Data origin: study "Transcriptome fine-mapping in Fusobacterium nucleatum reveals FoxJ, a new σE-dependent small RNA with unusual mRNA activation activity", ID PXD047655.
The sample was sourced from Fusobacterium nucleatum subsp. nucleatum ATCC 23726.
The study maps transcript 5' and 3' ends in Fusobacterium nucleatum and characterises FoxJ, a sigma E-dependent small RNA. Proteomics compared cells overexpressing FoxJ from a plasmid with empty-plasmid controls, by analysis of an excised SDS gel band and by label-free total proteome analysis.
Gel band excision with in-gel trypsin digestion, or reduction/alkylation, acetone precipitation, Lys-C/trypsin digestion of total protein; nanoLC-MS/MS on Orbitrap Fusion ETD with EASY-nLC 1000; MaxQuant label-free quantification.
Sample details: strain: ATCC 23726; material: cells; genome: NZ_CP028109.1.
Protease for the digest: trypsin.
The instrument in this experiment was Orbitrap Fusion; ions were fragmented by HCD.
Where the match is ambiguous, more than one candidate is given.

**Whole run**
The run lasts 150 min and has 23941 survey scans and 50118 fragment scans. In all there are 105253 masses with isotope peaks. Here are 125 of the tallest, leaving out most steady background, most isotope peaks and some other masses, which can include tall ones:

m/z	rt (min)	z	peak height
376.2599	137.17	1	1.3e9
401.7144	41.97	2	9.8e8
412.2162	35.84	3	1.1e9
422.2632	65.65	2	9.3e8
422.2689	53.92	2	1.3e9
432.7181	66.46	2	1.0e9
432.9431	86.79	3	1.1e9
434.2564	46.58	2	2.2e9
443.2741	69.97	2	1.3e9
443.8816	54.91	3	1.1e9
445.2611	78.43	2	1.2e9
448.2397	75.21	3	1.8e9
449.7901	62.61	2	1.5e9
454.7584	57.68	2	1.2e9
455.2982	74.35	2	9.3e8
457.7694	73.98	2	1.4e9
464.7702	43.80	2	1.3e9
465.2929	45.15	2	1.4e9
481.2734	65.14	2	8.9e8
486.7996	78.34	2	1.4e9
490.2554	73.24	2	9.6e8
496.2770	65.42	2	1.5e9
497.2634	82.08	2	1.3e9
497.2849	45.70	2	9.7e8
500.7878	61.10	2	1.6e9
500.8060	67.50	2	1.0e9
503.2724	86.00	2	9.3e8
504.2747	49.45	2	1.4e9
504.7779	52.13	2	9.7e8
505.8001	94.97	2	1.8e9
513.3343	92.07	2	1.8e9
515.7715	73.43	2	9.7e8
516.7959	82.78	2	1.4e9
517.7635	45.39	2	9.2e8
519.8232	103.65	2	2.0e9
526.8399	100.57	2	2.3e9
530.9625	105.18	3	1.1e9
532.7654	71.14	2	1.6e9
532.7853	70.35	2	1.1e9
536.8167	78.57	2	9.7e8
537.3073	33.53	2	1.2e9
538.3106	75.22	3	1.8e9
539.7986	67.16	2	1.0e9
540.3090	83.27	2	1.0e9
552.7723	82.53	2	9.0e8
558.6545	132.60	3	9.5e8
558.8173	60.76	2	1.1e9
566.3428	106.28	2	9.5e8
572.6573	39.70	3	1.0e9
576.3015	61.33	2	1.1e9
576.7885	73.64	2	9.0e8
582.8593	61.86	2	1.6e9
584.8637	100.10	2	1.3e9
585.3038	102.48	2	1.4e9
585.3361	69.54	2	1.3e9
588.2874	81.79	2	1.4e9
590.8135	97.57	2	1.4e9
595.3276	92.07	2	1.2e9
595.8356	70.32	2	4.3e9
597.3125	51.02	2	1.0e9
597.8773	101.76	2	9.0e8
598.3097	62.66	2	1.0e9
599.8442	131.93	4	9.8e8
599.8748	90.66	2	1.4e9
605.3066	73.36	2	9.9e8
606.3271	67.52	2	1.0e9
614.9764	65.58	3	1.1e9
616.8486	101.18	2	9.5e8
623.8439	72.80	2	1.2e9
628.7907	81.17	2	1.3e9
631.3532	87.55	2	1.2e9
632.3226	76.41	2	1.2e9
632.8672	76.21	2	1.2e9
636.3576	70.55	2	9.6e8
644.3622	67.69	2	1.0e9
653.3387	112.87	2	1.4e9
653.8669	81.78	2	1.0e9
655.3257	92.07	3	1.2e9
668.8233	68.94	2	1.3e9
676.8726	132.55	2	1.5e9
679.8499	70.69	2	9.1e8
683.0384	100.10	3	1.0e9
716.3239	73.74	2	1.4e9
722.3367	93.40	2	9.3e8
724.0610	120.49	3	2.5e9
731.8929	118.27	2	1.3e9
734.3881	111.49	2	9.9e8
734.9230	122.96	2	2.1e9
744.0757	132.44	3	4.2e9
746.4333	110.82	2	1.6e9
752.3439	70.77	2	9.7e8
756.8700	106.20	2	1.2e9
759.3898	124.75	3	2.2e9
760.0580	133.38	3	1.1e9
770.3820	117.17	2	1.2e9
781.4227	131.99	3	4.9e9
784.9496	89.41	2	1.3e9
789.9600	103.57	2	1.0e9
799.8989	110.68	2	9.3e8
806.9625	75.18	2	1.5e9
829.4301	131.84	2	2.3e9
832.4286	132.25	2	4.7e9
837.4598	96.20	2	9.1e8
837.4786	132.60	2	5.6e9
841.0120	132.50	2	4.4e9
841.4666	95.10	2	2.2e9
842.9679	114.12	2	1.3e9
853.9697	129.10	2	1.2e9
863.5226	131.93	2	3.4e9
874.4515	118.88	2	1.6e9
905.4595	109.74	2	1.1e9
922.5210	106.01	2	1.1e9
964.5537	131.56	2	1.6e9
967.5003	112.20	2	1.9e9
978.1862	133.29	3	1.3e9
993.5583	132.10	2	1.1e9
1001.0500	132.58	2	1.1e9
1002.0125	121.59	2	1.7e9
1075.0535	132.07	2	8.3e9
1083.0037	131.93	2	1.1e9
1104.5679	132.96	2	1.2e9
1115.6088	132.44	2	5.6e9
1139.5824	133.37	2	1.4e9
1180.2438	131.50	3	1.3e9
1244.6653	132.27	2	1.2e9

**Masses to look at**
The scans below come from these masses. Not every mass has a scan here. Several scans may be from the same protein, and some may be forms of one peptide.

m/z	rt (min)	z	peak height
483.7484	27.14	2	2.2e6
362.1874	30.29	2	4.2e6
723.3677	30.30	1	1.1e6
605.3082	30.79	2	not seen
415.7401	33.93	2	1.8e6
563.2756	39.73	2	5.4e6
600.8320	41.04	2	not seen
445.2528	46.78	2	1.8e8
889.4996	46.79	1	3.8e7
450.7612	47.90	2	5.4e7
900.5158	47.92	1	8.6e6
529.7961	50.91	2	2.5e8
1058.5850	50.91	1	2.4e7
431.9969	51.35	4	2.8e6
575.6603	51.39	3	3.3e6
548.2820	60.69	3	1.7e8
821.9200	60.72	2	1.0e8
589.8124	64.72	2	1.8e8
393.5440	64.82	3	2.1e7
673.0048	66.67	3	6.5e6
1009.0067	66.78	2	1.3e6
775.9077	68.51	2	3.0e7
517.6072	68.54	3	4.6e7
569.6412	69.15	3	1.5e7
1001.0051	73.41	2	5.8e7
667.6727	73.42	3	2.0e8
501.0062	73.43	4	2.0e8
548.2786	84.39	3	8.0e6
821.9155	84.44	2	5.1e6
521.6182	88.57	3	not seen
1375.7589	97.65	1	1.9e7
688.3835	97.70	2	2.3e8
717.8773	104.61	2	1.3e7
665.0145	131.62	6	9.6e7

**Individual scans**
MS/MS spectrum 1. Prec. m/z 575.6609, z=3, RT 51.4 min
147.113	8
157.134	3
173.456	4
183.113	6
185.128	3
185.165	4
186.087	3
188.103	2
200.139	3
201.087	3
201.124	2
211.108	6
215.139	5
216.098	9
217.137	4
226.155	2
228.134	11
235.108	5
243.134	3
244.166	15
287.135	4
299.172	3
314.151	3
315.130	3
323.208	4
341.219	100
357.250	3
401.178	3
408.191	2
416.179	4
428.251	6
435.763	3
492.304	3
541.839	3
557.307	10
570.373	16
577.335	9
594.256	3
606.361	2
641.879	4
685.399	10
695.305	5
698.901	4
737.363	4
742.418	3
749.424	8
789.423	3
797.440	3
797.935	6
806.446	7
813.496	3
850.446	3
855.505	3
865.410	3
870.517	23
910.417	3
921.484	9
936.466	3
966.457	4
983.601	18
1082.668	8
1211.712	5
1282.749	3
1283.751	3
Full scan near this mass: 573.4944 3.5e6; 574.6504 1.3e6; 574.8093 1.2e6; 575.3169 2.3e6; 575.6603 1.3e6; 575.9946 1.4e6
Candidate: INTNAEVLGKN[+0.9840]GRPIK [strong]
Peak assignments:
mz,ion
147.11,y1
357.25,y3
570.37,y5
685.40,y6
813.50,y7
870.52,y8
435.76,y8^2
983.60,y9
492.30,y9^2
1082.67,y10
541.84,y10^2
1211.71,y11
606.36,y11^2
1282.75,y12
641.88,y12^2
698.90,y13^2
749.42,y14^2
806.45,y15^2
228.13,b2
797.44,y15-H2O^2
797.94,y15-NH3^2
211.11,b2-NH3
200.14,a2
287.14,int(TNA)
315.13,int(NAE)
401.18,int(NTNA)
416.18,int(TNAE)
1283.75,y12 iso1

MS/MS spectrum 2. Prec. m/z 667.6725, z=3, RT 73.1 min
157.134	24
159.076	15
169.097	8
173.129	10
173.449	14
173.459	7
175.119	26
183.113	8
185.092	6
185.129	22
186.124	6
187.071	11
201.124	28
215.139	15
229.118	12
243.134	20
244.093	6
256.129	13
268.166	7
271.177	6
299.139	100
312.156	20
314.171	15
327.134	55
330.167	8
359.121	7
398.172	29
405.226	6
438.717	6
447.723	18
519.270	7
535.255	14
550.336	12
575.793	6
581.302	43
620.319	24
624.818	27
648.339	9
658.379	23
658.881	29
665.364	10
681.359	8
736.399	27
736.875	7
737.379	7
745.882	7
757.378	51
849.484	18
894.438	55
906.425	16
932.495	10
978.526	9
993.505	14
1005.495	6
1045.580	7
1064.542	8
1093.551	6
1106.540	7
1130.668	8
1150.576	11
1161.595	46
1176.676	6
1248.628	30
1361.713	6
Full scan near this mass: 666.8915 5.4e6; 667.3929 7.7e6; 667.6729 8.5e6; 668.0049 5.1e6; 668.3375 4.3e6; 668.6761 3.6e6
Candidate: YYAIEISPAVHHTMGGVR [very strong]
Peak assignments:
mz,ion
175.12,y1
519.27,y5
620.32,y6
757.38,y7
894.44,y8
447.72,y8^2
993.51,y9
1064.54,y10
1161.60,y11
581.30,y11^2
1248.63,y12
624.82,y12^2
1361.71,y13
681.36,y13^2
745.88,y14^2
327.13,b2
398.17,b3
438.72,y8-H2O^2
736.88,y14-H2O^2
299.14,a2
157.13,int(AI-CO)
169.10,int(PA)
173.13,int(IS-CO)
183.11,int(IS-H2O)
185.09,int(SP)
185.13,int(AI)
201.12,int(IS)
215.14,int(IE-CO)
243.13,int(IE)
256.13,int(SPA)
268.17,int(PAV)
312.16,int(EIS-H2O)
314.17,int(AIE)
330.17,int(EIS)
405.23,int(PAVH)
737.38,y14-H2O^2 iso1

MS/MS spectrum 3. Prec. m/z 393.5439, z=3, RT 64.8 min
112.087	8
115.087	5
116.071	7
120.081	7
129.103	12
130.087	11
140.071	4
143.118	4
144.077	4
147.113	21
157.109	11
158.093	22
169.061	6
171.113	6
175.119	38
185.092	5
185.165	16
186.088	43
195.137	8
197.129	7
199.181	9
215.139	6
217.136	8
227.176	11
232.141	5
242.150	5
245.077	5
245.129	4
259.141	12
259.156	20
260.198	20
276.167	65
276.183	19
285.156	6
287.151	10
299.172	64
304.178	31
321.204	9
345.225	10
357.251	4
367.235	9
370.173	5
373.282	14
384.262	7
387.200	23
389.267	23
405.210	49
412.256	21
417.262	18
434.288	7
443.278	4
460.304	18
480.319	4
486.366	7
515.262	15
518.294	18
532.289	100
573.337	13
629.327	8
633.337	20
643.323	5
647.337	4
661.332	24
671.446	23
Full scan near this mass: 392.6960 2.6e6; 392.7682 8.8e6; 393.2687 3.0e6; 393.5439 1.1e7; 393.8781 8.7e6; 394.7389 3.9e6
Candidate: RFIDELETR [very strong]
Peak assignments:
mz,ion
175.12,y1
276.17,y2
405.21,y3
518.29,y4
647.34,y5
304.18,b2
417.26,b3
532.29,b4
661.33,b5
157.11,y1-H2O
158.09,y1-NH3
259.14,y2-NH3
387.20,y3-H2O
629.33,y5-H2O
287.15,b2-NH3
144.08,b2-NH3^2
515.26,b4-NH3
643.32,b5-H2O
276.18,a2
389.27,a3
633.34,a5
245.08,int(DE)
112.09,Imm-R-NH3
120.08,Imm-F
Likely interfering peptide: IGQILIK [z=2] - y1 147.11, b2 171.11, y2 260.20, b3 299.17, y3 373.28, b4 412.26, y4 486.37, y6 671.45

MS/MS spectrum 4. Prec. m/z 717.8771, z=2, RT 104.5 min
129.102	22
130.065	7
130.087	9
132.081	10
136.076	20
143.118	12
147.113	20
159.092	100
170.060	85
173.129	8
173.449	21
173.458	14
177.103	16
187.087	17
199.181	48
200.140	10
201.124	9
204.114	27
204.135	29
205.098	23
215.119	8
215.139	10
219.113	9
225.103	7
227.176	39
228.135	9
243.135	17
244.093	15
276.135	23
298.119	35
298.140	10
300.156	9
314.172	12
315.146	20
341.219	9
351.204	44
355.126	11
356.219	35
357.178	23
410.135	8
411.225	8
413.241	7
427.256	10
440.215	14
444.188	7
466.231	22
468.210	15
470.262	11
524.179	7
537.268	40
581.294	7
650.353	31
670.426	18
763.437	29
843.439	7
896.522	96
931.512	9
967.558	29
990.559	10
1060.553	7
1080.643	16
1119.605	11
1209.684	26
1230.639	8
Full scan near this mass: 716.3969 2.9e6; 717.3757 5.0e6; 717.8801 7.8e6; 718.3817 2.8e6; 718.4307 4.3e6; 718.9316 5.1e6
Candidate: WQENIIIADFGK as its M+1 isotope [strong]
Peak assignments:
mz,ion
147.11,y1
204.14,y2
351.20,y3
466.23,y4
537.27,y5
650.35,y6
763.44,y7
990.56,y9
1119.61,y10
315.15,b2
444.19,b3
129.10,y1-H2O
130.09,y1-NH3
298.12,b2-NH3
300.16,int(IAD)
341.22,int(NII)
357.18,int(ENI)
413.24,int(IIAD)
470.26,int(ENII)
159.09,Imm-W
Likely interfering peptide: IIELAPEALITPR [z=2] - b2 227.18, b3 356.22, y6 670.43, y8 896.52, y9 967.56, y10 1080.64, y11 1209.68

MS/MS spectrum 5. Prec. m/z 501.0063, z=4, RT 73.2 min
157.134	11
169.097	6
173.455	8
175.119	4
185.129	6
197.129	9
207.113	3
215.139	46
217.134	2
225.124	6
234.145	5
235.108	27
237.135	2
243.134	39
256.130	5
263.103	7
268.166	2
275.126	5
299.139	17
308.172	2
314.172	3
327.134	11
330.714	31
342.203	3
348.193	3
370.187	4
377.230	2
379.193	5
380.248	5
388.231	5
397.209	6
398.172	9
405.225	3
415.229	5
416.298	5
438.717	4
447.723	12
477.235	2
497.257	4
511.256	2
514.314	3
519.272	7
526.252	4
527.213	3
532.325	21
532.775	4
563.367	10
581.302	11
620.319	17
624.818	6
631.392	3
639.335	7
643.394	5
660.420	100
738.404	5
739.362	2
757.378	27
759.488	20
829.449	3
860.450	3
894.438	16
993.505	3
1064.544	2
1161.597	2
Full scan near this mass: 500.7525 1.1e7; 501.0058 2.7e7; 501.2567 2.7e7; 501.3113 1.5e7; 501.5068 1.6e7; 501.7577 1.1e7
The same neutral mass as scan 2, at another charge and at about the same time. Shared peaks include scan 2's y7, y8, y8^2, y9, y10, y11, y11^2 and y12^2.
Candidate: YYAIEISPAVHHTMGGVR [very strong]
Peak assignments:
mz,ion
175.12,y1
388.23,y4
519.27,y5
620.32,y6
757.38,y7
379.19,y7^2
894.44,y8
447.72,y8^2
993.51,y9
497.26,y9^2
1064.54,y10
532.78,y10^2
1161.60,y11
581.30,y11^2
624.82,y12^2
327.13,b2
398.17,b3
511.26,b4
739.36,y7-H2O
370.19,y7-H2O^2
438.72,y8-H2O^2
299.14,a2
256.13,int(SPA)
268.17,int(PAV)
308.17,int(AVH)
314.17,int(AIE)
348.19,int(YAI)
405.23,int(PAVH)
477.24,int(YAIE)
Likely interfering peptide: EIVPFLRK [z=2] - b2 243.13, b3 342.20, y3 416.30, y4 563.37, y5 660.42, y6 759.49

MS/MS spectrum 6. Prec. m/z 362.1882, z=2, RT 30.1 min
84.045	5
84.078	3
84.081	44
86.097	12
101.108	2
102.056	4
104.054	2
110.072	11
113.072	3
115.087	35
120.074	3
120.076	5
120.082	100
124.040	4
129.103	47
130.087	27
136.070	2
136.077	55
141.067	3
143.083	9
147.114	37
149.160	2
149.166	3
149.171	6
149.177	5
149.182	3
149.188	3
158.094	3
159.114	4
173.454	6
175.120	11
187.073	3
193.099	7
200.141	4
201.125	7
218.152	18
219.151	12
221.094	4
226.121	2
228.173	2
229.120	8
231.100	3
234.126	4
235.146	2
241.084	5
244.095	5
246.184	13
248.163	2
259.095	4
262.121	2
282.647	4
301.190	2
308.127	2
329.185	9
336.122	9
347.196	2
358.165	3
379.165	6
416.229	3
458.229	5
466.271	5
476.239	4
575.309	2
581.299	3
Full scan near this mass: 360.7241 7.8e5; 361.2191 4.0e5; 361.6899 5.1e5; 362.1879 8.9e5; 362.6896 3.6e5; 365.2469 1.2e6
Candidate: AADGYVK [strong]
Peak assignments:
mz,ion
147.11,y1
246.18,y2
466.27,y4
581.30,y5
143.08,b2
129.10,y1-H2O
130.09,y1-NH3
228.17,y2-H2O
115.09,a2
244.10,int(ADG)
336.12,int(DGY)
84.08,Imm-K-NH3
101.11,Imm-K
136.08,Imm-Y

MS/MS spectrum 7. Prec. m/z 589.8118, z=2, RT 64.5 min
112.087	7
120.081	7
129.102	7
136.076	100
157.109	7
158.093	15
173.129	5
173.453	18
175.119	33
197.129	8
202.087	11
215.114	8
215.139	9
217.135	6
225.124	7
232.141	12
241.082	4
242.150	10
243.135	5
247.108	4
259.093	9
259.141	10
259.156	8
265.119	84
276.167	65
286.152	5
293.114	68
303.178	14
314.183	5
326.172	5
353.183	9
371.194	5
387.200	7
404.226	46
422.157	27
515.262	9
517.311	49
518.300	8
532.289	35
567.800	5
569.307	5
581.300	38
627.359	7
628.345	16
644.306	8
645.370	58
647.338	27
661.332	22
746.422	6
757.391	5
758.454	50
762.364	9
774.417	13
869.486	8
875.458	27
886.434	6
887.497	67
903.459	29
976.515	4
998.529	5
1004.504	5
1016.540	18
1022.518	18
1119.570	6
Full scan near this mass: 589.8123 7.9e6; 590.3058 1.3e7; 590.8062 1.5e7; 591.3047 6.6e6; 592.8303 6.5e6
Same neutral mass as scan 3, in a different charge state and at about the same time. Recurring here: that scan's b4, b5, y1, y2 and y5.
Candidate: RFIDELETR [very strong]
Peak assignments:
mz,ion
175.12,y1
276.17,y2
647.34,y5
762.36,y6
1022.52,y8
532.29,b4
661.33,b5
774.42,b6
903.46,b7
1004.50,b8
157.11,y1-H2O
158.09,y1-NH3
259.14,y2-NH3
387.20,y3-H2O
515.26,b4-NH3
644.31,b5-NH3
757.39,b6-NH3
886.43,b7-NH3
746.42,a6
875.46,a7
976.52,a8
581.30,p-NH3^2
112.09,Imm-R-NH3
120.08,Imm-F
Likely interfering peptide: YEELQITAGR [z=2] - y2 232.14, b2 293.11, y3 303.18, y4 404.23, b3 422.16, y5 517.31, y6 645.37, y7 758.45, y8 887.50, y9 1016.54

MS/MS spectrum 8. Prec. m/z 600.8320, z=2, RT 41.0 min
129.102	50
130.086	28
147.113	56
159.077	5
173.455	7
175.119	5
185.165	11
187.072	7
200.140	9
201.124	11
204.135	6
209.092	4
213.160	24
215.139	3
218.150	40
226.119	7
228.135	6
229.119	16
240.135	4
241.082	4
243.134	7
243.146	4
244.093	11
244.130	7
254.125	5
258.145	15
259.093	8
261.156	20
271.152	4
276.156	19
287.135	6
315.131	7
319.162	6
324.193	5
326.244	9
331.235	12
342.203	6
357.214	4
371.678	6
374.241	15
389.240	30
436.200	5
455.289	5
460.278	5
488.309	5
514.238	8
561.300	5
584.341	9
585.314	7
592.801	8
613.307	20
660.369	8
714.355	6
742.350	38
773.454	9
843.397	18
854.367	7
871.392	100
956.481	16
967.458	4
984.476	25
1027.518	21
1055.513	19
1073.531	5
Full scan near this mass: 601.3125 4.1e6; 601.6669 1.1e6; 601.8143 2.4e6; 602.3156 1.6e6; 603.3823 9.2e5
Candidate: GEGAILVNKDGK [very strong]
Peak assignments:
mz,ion
147.11,y1
204.14,y2
319.16,y3
561.30,y5
660.37,y6
773.45,y7
187.07,b2
244.09,b3
315.13,b4
129.10,y1-H2O
130.09,y1-NH3
159.08,a2
287.14,a4
Likely interfering peptide: NRENVEELAK [z=2] - y2 218.15, b2 271.15, y3 331.24, y4 460.28, b4 514.24, b5 613.31, b6 742.35, b7 871.39, b8 984.48, b9 1055.51

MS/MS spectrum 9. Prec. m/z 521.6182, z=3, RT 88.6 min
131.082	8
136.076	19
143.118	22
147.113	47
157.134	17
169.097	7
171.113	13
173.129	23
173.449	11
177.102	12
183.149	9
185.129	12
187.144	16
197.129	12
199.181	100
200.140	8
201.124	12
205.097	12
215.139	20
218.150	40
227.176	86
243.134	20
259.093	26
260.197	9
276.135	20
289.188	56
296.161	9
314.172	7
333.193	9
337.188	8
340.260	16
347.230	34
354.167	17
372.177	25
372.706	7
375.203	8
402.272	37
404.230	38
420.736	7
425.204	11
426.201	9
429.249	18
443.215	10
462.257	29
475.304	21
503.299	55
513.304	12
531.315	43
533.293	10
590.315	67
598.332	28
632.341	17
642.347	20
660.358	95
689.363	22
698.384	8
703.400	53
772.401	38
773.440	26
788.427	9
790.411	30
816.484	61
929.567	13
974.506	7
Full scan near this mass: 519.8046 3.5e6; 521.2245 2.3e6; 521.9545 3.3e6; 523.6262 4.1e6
Candidate: KGFAVEGTLEEIAAK [very strong]
Peak assignments:
mz,ion
147.11,y1
218.15,y2
289.19,y3
402.27,y4
531.32,y5
660.36,y6
773.44,y7
333.19,b3
404.23,b4
503.30,b5
632.34,b6
689.36,b7
790.41,b8
200.14,y2-H2O
201.12,y2-NH3
513.30,y5-H2O
642.35,y6-H2O
169.10,b2-NH3
772.40,b8-H2O
475.30,a5
276.14,int(GFA)
296.16,int(EIA-H2O)
314.17,int(EIA)
354.17,int(LEE-H2O)
372.18,int(LEE)
375.20,int(GFAV)
443.22,int(EEIA)

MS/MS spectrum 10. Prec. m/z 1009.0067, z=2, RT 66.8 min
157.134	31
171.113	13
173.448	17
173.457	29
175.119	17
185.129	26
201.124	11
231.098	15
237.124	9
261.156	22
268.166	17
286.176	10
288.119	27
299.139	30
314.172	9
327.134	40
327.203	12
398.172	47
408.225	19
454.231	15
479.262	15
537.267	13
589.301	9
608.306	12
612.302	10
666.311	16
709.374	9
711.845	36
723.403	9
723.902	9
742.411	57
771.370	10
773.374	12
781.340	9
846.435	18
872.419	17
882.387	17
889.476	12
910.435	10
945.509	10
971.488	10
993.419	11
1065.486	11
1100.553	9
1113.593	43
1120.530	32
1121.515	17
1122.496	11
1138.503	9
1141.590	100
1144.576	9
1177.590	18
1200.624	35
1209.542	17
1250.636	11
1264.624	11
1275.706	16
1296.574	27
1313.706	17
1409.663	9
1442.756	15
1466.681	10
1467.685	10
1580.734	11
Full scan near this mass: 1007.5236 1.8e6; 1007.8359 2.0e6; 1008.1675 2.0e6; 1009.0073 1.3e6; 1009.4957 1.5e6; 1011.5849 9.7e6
Relative to scan 5, this peptide measures about 16.00 Da heavier. Recurring here: that scan's b2, b3 and y1. Shifted by that mass, divided by the ion's charge: that scan's y7 to 773.37, y8 to 910.44, y11 to 1177.59, y11^2 to 589.30.
Candidate: YYAIEISPAVHHTM[+15.9949]GGVR [strong]
Peak assignments:
mz,ion
175.12,y1
773.37,y7
910.44,y8
1177.59,y11
589.30,y11^2
1264.62,y12
327.13,b2
398.17,b3
872.42,b16^2
709.37,y7-CH4SO
846.44,y8-CH4SO
945.51,y9-CH4SO
1113.59,y11-CH4SO
1200.62,y12-CH4SO
1313.71,y13-CH4SO
1442.76,y14-CH4SO
299.14,a2

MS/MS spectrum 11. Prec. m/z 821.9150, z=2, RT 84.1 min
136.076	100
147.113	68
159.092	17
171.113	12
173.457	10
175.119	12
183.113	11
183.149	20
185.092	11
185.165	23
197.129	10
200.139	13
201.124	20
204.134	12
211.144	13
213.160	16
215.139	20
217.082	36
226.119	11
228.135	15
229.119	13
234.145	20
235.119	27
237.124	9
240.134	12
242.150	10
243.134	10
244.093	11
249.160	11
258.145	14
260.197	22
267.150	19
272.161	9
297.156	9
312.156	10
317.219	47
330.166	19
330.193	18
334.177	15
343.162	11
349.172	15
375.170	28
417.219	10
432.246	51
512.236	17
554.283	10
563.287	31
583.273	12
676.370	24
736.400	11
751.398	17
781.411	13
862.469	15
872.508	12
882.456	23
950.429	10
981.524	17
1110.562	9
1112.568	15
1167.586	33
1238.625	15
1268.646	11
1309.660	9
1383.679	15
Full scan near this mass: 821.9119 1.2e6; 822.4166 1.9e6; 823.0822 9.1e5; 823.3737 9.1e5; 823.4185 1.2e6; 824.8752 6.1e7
Candidate: GLYAAGEVTGGIHGANR [strong]
Peak assignments:
mz,ion
175.12,y1
417.22,y4
554.28,y5
781.41,y8
882.46,y9
981.52,y10
1110.56,y11
1167.59,y12
1238.63,y13
1309.66,y14
171.11,b2
334.18,b3
228.14,int(GGI)
240.13,int(VTG-H2O)
258.15,int(VTG)
312.16,int(EVT-H2O)
330.17,int(EVT)
136.08,Imm-Y

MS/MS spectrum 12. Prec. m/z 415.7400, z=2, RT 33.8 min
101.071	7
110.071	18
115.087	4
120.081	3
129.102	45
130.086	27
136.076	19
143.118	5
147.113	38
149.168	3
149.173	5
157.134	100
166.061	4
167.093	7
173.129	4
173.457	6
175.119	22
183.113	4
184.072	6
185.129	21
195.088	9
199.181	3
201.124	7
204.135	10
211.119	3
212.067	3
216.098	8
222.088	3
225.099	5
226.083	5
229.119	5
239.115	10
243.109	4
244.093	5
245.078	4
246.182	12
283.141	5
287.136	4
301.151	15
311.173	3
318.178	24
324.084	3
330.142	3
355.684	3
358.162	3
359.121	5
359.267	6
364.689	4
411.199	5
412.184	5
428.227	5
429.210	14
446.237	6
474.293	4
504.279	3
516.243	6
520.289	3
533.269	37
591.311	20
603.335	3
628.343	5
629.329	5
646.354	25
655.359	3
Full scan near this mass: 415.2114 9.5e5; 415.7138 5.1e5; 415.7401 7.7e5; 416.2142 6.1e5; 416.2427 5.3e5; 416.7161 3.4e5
Candidate: AILSQNGK [very strong]
Peak assignments:
mz,ion
147.11,y1
204.14,y2
318.18,y3
446.24,y4
533.27,y5
646.35,y6
185.13,b2
129.10,y1-H2O
130.09,y1-NH3
301.15,y3-NH3
428.23,y4-H2O
429.21,y4-NH3
516.24,y5-NH3
628.34,y6-H2O
629.33,y6-NH3
157.13,a2
173.13,int(LS-CO)
183.11,int(LS-H2O)
201.12,int(LS)
216.10,int(SQ)
243.11,int(QN)
330.14,int(SQN)
101.07,Imm-Q

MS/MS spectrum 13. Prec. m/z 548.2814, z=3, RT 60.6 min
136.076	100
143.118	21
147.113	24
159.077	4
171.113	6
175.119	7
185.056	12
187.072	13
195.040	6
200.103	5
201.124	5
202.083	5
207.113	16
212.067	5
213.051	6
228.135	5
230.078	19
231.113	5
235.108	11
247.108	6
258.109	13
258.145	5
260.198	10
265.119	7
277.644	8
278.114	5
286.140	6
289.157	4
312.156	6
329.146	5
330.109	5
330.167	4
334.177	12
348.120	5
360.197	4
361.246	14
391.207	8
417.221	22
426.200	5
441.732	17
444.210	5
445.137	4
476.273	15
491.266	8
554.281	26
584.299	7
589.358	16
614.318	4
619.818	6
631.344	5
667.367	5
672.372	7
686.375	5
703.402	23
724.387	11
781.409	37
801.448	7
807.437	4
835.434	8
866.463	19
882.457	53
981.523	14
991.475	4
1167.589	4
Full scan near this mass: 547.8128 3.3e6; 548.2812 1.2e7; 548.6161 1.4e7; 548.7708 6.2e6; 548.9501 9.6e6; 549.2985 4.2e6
The same neutral mass as scan 11, at another charge, but 24 min earlier. Shared peaks include scan 11's b3, y1, y4, y5, y8, y9, y10 and y12.
Candidate: GLYAAGEVTGGIHGANR [very strong]
Peak assignments:
mz,ion
175.12,y1
360.20,y3
417.22,y4
554.28,y5
277.64,y5^2
667.37,y6
724.39,y7
781.41,y8
391.21,y8^2
882.46,y9
441.73,y9^2
981.52,y10
491.27,y10^2
1167.59,y12
584.30,y12^2
619.82,y13^2
171.11,b2
334.18,b3
143.12,a2
159.08,int(TG)
187.07,int(GE)
200.10,int(AAG)
201.12,int(VT)
207.11,int(YA-CO)
228.14,int(GGI)
235.11,int(YA)
258.11,int(AGE)
258.15,int(VTG)
286.14,int(GEV)
312.16,int(EVT-H2O)
329.15,int(AAGE)
330.17,int(EVT)
136.08,Imm-Y

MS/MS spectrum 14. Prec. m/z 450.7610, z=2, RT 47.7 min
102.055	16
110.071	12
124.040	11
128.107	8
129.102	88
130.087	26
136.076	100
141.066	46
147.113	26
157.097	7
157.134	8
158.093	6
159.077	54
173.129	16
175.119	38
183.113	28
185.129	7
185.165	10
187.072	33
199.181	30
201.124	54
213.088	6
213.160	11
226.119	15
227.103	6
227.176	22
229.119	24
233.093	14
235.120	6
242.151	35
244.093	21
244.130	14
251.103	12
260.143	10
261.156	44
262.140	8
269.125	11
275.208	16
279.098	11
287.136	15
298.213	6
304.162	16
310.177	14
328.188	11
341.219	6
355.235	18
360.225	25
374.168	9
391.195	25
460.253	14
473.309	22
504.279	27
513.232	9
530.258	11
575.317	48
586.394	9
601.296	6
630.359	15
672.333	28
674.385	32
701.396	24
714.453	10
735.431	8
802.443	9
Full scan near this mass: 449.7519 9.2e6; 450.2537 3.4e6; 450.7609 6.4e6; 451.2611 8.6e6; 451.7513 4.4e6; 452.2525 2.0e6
Relative to scan 8, this peptide measures about 300.14 Da lighter. Recurring here: scan 8's b2, b3 and y1. Shifted by that mass: that scan's y5 to 261.16 (y2 here), y6 to 360.23 (y3 here), y7 to 473.31 (y4 here).
Candidate: GEGAILVNK [very strong]
Peak assignments:
mz,ion
147.11,y1
261.16,y2
360.23,y3
473.31,y4
586.39,y5
714.45,y7
187.07,b2
244.09,b3
129.10,y1-H2O
130.09,y1-NH3
244.13,y2-NH3
159.08,a2
242.15,int(GAI)
298.21,int(AIL)
355.24,int(GAIL)
102.06,Imm-E
Likely interfering peptide: EVVAISER [z=2] - y1 175.12, b2 229.12, y2 304.16, b3 328.19, y3 391.20, y4 504.28, y5 575.32, y6 674.39

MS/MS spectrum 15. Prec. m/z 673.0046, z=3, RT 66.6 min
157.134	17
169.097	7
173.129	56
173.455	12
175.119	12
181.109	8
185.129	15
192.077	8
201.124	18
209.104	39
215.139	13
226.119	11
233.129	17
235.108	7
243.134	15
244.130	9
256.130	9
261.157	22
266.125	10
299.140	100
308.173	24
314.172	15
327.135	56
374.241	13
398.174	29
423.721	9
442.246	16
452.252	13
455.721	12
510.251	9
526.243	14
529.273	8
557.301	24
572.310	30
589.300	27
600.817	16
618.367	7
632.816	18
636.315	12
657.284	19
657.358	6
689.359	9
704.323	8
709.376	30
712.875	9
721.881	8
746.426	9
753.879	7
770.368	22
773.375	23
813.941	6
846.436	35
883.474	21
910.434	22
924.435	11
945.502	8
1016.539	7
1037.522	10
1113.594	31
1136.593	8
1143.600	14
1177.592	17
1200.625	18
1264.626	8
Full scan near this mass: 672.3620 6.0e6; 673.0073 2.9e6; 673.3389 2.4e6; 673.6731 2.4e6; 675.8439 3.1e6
The same neutral mass as scan 10, at another charge and at about the same time. Shared peaks include scan 10's b2, b3, y1, y7, y8, y11, y11^2 and y12.
Candidate: YYAIEISPAVHHTM[+15.9949]GGVR [very strong]
Peak assignments:
mz,ion
175.12,y1
636.32,y6
773.38,y7
910.43,y8
455.72,y8^2
1177.59,y11
589.30,y11^2
1264.63,y12
632.82,y12^2
689.36,y13^2
753.88,y14^2
327.14,b2
398.17,b3
709.38,y7-CH4SO
846.44,y8-CH4SO
423.72,y8-CH4SO^2
945.50,y9-CH4SO
1016.54,y10-CH4SO
1113.59,y11-CH4SO
557.30,y11-CH4SO^2
1200.63,y12-CH4SO
600.82,y12-CH4SO^2
657.36,y13-CH4SO^2
721.88,y14-CH4SO^2
299.14,a2
256.13,int(SPA)
308.17,int(AVH)
314.17,int(AIE)
Likely interfering peptide: SLPYHQMILNK [z=2] - b2 201.12, y2 261.16, y3 374.24, y5 618.37, y6 746.43, y9 1143.60

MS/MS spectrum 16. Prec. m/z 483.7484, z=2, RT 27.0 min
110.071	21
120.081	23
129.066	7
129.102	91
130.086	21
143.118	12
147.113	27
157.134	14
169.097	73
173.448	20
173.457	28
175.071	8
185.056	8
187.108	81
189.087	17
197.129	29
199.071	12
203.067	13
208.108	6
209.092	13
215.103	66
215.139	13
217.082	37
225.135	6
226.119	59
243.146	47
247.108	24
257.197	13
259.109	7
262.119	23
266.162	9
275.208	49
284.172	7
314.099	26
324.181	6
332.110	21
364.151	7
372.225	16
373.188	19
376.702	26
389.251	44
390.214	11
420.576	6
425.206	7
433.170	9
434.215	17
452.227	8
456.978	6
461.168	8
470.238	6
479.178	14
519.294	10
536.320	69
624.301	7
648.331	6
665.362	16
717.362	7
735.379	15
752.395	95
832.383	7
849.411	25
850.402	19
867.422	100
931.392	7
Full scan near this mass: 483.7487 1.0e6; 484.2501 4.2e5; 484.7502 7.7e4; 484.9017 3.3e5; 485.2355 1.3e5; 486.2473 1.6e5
Candidate: VDSEFNKK [very strong]
Peak assignments:
mz,ion
147.11,y1
275.21,y2
389.25,y3
536.32,y4
665.36,y5
752.40,y6
376.70,y6^2
867.42,y7
434.22,y7^2
215.10,b2
129.10,y1-H2O
130.09,y1-NH3
257.20,y2-H2O
372.23,y3-NH3
519.29,y4-NH3
648.33,y5-NH3
324.18,y5-H2O^2
849.41,y7-H2O
850.40,y7-NH3
425.21,y7-H2O^2
187.11,a2
175.07,int(DS-CO)
185.06,int(DS-H2O)
189.09,int(SE-CO)
199.07,int(SE-H2O)
203.07,int(DS)
217.08,int(SE)
243.15,int(NK)
262.12,int(FN)
314.10,int(DSE-H2O)
332.11,int(DSE)
364.15,int(SEF)
390.21,int(FNK)
479.18,int(DSEF)
120.08,Imm-F

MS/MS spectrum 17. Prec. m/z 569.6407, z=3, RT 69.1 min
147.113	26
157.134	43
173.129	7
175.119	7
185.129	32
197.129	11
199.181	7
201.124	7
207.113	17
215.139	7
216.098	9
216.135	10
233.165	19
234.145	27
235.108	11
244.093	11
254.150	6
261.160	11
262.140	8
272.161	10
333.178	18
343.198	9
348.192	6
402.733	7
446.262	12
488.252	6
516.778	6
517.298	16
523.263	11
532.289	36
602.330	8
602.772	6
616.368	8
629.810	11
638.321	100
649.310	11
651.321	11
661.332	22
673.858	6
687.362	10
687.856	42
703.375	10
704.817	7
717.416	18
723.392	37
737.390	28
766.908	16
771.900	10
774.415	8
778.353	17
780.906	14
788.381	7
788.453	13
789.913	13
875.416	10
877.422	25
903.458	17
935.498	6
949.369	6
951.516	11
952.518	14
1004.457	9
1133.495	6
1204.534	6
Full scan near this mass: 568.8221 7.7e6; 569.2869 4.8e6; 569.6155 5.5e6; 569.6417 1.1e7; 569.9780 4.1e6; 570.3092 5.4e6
Against scan 7, this peptide measures about 528.29 Da heavier. Shared peaks include that scan's b4, b5, b6 and b7.
Candidate: RFIDELETRDVVSK [very strong]
Peak assignments:
mz,ion
147.11,y1
234.15,y2
402.73,y7^2
532.29,b4
661.33,b5
774.42,b6
903.46,b7
638.32,b10^2
687.86,b11^2
737.39,b12^2
780.91,b13^2
216.14,y2-H2O
766.91,y13-H2O^2
629.81,b10-NH3^2
771.90,b13-H2O^2

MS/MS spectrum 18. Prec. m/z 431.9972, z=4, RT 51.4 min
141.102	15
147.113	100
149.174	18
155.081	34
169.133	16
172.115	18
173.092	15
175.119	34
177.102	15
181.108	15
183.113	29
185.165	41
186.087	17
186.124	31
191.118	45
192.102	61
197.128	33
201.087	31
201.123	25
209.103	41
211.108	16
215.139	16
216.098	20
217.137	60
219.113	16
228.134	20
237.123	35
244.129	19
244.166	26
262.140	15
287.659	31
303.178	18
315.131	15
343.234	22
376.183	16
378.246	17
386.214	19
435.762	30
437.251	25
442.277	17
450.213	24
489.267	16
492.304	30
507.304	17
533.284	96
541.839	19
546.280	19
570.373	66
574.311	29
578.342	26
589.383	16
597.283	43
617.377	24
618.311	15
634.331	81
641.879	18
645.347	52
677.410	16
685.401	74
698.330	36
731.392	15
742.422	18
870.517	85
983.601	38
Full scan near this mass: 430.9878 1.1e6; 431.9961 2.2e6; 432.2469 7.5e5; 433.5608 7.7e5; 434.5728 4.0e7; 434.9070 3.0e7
The same neutral mass as scan 1, at another charge and at about the same time. Shared peaks include that scan's y5, y6, y8, y8^2, y9, y9^2, y10^2 and y12^2.
Candidate: INTNAEVLGKN[+0.9840]GRPIK [very strong]
Peak assignments:
mz,ion
147.11,y1
570.37,y5
685.40,y6
870.52,y8
435.76,y8^2
983.60,y9
492.30,y9^2
541.84,y10^2
641.88,y12^2
228.13,b2
489.27,b14^3
211.11,b2-NH3
315.13,int(NAE)

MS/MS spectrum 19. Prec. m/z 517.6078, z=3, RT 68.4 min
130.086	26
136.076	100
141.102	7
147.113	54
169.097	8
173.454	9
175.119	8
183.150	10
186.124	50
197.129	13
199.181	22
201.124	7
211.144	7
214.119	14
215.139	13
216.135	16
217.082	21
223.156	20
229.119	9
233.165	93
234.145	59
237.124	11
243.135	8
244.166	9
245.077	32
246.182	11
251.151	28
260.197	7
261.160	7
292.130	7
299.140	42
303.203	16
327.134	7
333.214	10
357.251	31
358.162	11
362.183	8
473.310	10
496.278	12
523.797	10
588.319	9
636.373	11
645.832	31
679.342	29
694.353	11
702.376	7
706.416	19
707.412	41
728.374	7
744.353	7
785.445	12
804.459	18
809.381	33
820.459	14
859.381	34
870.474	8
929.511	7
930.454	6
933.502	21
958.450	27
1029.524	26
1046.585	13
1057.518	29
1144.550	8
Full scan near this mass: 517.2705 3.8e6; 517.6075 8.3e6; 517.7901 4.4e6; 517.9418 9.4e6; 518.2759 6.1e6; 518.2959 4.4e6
Candidate: FIDELETRDVVSK [very strong]
Peak assignments:
mz,ion
147.11,y1
234.15,y2
333.21,y3
804.46,y7
933.50,y8
1046.59,y9
523.80,y9^2
588.32,y10^2
645.83,y11^2
702.38,y12^2
261.16,b2
130.09,y1-NH3
216.14,y2-H2O
233.17,a2
358.16,int(IDE)

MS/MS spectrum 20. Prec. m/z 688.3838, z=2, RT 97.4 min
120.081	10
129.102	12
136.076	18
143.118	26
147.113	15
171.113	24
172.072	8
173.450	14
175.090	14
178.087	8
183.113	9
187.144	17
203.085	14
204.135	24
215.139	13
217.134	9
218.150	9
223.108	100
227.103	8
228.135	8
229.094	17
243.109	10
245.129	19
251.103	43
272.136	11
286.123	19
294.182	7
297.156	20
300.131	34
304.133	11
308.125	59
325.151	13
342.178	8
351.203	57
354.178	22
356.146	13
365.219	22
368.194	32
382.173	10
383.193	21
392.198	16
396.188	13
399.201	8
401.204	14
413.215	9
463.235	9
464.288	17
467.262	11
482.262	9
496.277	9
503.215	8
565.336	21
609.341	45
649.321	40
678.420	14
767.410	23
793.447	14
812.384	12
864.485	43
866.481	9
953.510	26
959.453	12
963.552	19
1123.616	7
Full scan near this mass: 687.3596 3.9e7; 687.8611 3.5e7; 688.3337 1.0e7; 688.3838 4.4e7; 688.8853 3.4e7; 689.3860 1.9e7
Candidate: IGGNAVADITIFGK [very strong]
Peak assignments:
mz,ion
147.11,y1
204.14,y2
351.20,y3
464.29,y4
565.34,y5
678.42,y6
793.45,y7
864.49,y8
963.55,y9
171.11,b2
228.14,b3
342.18,b4
413.22,b5
129.10,y1-H2O
325.15,b4-NH3
396.19,b5-NH3
143.12,a2
229.09,int(GGN)
243.11,int(GNA)
300.13,int(GGNA)
401.20,int(ADIT)
120.08,Imm-F
Likely interfering peptide: SYGISVGTPFFAK [z=2] - y2 218.15, b2 251.10, b3 308.13, y3 365.22, y5 609.34, y7 767.41, y8 866.48, y9 953.51, y11 1123.62

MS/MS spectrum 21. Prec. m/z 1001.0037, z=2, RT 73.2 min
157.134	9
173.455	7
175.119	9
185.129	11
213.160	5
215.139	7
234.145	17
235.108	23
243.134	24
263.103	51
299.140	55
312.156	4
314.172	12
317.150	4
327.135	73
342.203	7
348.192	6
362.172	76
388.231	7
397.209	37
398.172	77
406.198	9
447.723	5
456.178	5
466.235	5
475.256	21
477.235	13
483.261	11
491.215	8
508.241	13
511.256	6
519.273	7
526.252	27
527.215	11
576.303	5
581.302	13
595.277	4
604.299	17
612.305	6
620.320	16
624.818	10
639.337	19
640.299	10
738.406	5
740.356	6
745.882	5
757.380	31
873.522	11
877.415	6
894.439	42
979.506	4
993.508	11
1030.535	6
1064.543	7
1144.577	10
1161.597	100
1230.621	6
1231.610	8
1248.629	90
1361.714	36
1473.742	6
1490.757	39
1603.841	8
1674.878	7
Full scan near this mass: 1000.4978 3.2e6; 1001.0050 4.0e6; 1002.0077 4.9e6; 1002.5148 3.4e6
Same neutral mass as scan 2, in a different charge state and at about the same time. Shared peaks include scan 2's y9, y10, y11, y11^2, y12, y12^2, y13 and y14^2.
Candidate: YYAIEISPAVHHTMGGVR [very strong]
Peak assignments:
mz,ion
175.12,y1
388.23,y4
519.27,y5
620.32,y6
757.38,y7
894.44,y8
993.51,y9
1064.54,y10
1161.60,y11
581.30,y11^2
1248.63,y12
624.82,y12^2
1361.71,y13
1490.76,y14
745.88,y14^2
1603.84,y15
1674.88,y16
327.14,b2
398.17,b3
511.26,b4
640.30,b5
740.36,y7-NH3
877.42,y8-NH3
1144.58,y11-NH3
1230.62,y12-H2O
1231.61,y12-NH3
1473.74,y14-NH3
299.14,a2
483.26,a4
612.31,a5
157.13,int(AI-CO)
185.13,int(AI)
215.14,int(IE-CO)
235.11,int(YA)
243.13,int(IE)
314.17,int(AIE)
348.19,int(YAI)
477.24,int(YAIE)

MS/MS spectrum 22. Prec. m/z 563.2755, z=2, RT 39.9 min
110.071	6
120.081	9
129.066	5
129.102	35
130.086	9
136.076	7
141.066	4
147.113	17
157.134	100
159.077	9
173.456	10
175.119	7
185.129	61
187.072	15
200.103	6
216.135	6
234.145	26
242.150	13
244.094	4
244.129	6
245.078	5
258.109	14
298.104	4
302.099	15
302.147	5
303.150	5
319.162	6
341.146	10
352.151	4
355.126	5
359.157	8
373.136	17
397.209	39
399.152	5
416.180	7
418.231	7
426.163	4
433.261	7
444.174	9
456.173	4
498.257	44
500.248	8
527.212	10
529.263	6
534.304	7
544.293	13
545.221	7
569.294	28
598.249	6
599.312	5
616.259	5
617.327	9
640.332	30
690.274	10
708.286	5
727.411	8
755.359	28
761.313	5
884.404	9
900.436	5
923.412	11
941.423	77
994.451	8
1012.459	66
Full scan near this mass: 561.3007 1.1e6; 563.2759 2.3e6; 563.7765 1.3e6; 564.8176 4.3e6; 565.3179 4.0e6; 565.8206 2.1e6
Candidate: IAGEN[+0.9840]AATYSK [very strong]
Peak assignments:
mz,ion
147.11,y1
234.15,y2
397.21,y3
498.26,y4
569.29,y5
640.33,y6
755.36,y7
884.40,y8
941.42,y9
1012.46,y10
185.13,b2
242.15,b3
129.10,y1-H2O
130.09,y1-NH3
216.14,y2-H2O
923.41,y9-H2O
994.45,y10-H2O
157.13,a2
129.07,int(AG)
159.08,int(GE-CO)
187.07,int(GE)
244.13,int(AAT)
245.08,int(EN[+0.9840])
258.11,int(AGE)
302.10,int(GEN[+0.9840])
352.15,int(TYS)
359.16,int(N[+0.9840]AAT)
373.14,int(AGEN[+0.9840])
136.08,Imm-Y

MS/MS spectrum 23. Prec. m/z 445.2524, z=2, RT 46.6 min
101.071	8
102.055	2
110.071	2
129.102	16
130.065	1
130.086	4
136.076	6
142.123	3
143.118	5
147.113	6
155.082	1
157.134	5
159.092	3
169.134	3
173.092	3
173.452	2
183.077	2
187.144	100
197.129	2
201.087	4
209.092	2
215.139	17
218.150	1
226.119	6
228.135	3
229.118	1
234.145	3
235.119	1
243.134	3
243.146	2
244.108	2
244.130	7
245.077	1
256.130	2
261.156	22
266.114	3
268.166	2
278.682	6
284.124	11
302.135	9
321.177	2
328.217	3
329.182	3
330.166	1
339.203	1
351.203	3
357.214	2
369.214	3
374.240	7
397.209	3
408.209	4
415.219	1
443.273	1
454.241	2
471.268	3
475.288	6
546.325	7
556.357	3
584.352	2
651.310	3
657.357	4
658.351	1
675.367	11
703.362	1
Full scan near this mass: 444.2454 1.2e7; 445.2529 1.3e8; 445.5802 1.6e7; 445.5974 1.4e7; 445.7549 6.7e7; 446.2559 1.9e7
Candidate: TLEATLNK [very strong]
Peak assignments:
mz,ion
147.11,y1
261.16,y2
374.24,y3
475.29,y4
546.33,y5
675.37,y6
215.14,b2
415.22,b4
129.10,y1-H2O
130.09,y1-NH3
243.15,y2-H2O
244.13,y2-NH3
357.21,y3-NH3
657.36,y6-H2O
329.18,y6-H2O^2
197.13,b2-H2O
397.21,b4-H2O
187.14,a2
155.08,int(AT-H2O)
173.09,int(AT)
183.08,int(EA-H2O)
201.09,int(EA)
228.14,int(LN)
243.13,int(LE)
284.12,int(EAT-H2O)
302.14,int(EAT)
102.06,Imm-E
Likely interfering peptide: KRGELVGWSSSK [z=3] - y2 234.15, y3 321.18, y4 408.21, b4 471.27, b5 584.35, y6 651.31

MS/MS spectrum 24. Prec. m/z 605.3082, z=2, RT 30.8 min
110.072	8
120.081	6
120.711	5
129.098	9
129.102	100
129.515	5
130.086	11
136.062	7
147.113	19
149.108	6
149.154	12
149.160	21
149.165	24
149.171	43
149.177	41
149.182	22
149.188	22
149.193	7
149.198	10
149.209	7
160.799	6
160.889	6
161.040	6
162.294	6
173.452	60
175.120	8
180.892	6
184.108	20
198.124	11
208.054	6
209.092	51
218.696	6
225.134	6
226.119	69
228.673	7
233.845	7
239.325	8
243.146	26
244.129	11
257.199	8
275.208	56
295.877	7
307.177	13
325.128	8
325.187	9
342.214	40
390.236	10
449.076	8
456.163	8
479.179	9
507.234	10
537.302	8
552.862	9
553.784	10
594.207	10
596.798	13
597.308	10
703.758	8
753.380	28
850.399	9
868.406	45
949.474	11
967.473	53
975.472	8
Candidate: NKVDSEFN[+0.9840]KK [very strong]
Peak assignments:
mz,ion
147.11,y1
275.21,y2
390.24,y3
537.30,y4
753.38,y6
868.41,y7
967.47,y8
243.15,b2
342.21,b3
129.10,y1-H2O
130.09,y1-NH3
257.20,y2-H2O
850.40,y7-H2O
225.13,b2-H2O
226.12,b2-NH3
325.19,b3-NH3
596.80,p-NH3^2
479.18,int(DSEF)
120.08,Imm-F

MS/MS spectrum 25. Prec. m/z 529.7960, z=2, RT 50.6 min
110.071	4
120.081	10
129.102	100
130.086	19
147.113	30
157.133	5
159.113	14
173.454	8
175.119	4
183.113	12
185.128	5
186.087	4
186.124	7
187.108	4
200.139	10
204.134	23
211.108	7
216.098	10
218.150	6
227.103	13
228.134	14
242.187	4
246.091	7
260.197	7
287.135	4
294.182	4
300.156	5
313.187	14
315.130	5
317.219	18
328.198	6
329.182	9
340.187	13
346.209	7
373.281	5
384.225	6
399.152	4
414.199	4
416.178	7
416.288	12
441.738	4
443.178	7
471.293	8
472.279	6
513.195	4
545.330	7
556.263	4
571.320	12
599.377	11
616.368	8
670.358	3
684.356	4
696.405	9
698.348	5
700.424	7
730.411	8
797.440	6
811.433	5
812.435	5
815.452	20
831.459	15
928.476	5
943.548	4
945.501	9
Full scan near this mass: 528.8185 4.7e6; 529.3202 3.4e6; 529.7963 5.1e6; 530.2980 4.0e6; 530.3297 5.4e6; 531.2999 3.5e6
Relative to scan 18, the neutral mass is about 666.38 Da lighter. Shared peaks include scan 18's b2 and y1. Moved by the same mass: that scan's y8 to 204.13 (y2 here), y9 to 317.22 (y3 here).
Candidate: INTNAEVLGK [very strong]
Peak assignments:
mz,ion
147.11,y1
204.13,y2
317.22,y3
416.29,y4
545.33,y5
616.37,y6
730.41,y7
831.46,y8
945.50,y9
228.13,b2
329.18,b3
129.10,y1-H2O
130.09,y1-NH3
186.12,y2-H2O
187.11,y2-NH3
928.48,y9-NH3
211.11,b2-NH3
200.14,a2
287.14,int(TNA)
300.16,int(AEV)
315.13,int(NAE)
414.20,int(NAEV)
416.18,int(TNAE)
Likely interfering peptide: LKDTPEIIK [z=2] - b2 242.19, y2 260.20, y3 373.28, y5 599.38, b6 684.36, y6 700.42, b7 797.44, y7 815.45, y8 943.55

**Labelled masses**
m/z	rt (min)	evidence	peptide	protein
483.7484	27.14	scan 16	VDSEFNKK	Urocanate reductase (D5RE27)
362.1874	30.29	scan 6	AADGYVK	Urocanate reductase (D5RE27)
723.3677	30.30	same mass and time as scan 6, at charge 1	AADGYVK	Urocanate reductase (D5RE27)
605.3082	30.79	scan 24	NKVDSEFN[+0.9840]KK	Urocanate reductase (D5RE27)
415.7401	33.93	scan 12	AILSQNGK	Urocanate reductase (D5RE27)
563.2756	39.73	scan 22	IAGEN[+0.9840]AATYSK	Urocanate reductase (D5RE27)
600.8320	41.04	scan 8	GEGAILVNKDGK	Urocanate reductase (D5RE27)
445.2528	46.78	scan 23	TLEATLNK	Urocanate reductase (D5RE27)
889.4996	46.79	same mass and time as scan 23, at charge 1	TLEATLNK	Urocanate reductase (D5RE27)
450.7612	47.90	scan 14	GEGAILVNK	Urocanate reductase (D5RE27)
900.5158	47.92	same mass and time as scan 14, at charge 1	GEGAILVNK	Urocanate reductase (D5RE27)
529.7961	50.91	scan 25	INTNAEVLGK	Urocanate reductase (D5RE27)
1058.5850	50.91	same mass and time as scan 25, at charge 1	INTNAEVLGK	Urocanate reductase (D5RE27)
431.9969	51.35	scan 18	INTNAEVLGKN[+0.9840]GRPIK	Urocanate reductase (D5RE27)
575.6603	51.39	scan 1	INTNAEVLGKN[+0.9840]GRPIK	Urocanate reductase (D5RE27)
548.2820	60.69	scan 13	GLYAAGEVTGGIHGANR	Urocanate reductase (D5RE27)
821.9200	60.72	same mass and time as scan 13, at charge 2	GLYAAGEVTGGIHGANR	Urocanate reductase (D5RE27)
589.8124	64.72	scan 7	RFIDELETR	Urocanate reductase (D5RE27)
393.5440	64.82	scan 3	RFIDELETR	Urocanate reductase (D5RE27)
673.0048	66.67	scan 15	YYAIEISPAVHHTM[+15.9949]GGVR	Urocanate reductase (D5RE27)
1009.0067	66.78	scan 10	YYAIEISPAVHHTM[+15.9949]GGVR	Urocanate reductase (D5RE27)
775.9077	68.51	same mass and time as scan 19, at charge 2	FIDELETRDVVSK	Urocanate reductase (D5RE27)
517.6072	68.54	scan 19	FIDELETRDVVSK	Urocanate reductase (D5RE27)
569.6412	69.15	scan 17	RFIDELETRDVVSK	Urocanate reductase (D5RE27)
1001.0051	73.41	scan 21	YYAIEISPAVHHTMGGVR	Urocanate reductase (D5RE27)
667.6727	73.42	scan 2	YYAIEISPAVHHTMGGVR	Urocanate reductase (D5RE27)
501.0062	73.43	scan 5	YYAIEISPAVHHTMGGVR	Urocanate reductase (D5RE27)
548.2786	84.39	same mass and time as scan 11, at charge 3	GLYAAGEVTGGIHGANR	Urocanate reductase (D5RE27)
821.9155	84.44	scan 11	GLYAAGEVTGGIHGANR	Urocanate reductase (D5RE27)
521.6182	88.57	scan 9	KGFAVEGTLEEIAAK	Urocanate reductase (D5RE27)
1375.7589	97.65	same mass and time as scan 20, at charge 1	IGGNAVADITIFGK	Urocanate reductase (D5RE27)
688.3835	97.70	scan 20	IGGNAVADITIFGK	Urocanate reductase (D5RE27)
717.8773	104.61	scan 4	WQENIIIADFGK as its M+1 isotope	Uncharacterized protein (D5RDN5)
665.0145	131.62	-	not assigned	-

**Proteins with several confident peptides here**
- Scans 1, 2, 3, 5, 6, 7, 8, 9, 10, 11, 12, 13, 14, 15, 16, 17, 18, 19, 20, 21, 22, 23, 24 and 25: 17 peptides of Urocanate reductase (HMPREF0397_1462, D5RE27). These scans cover residues 388-421, 437-458, 465-472, 479-488 and 499-574 of its 577 residues.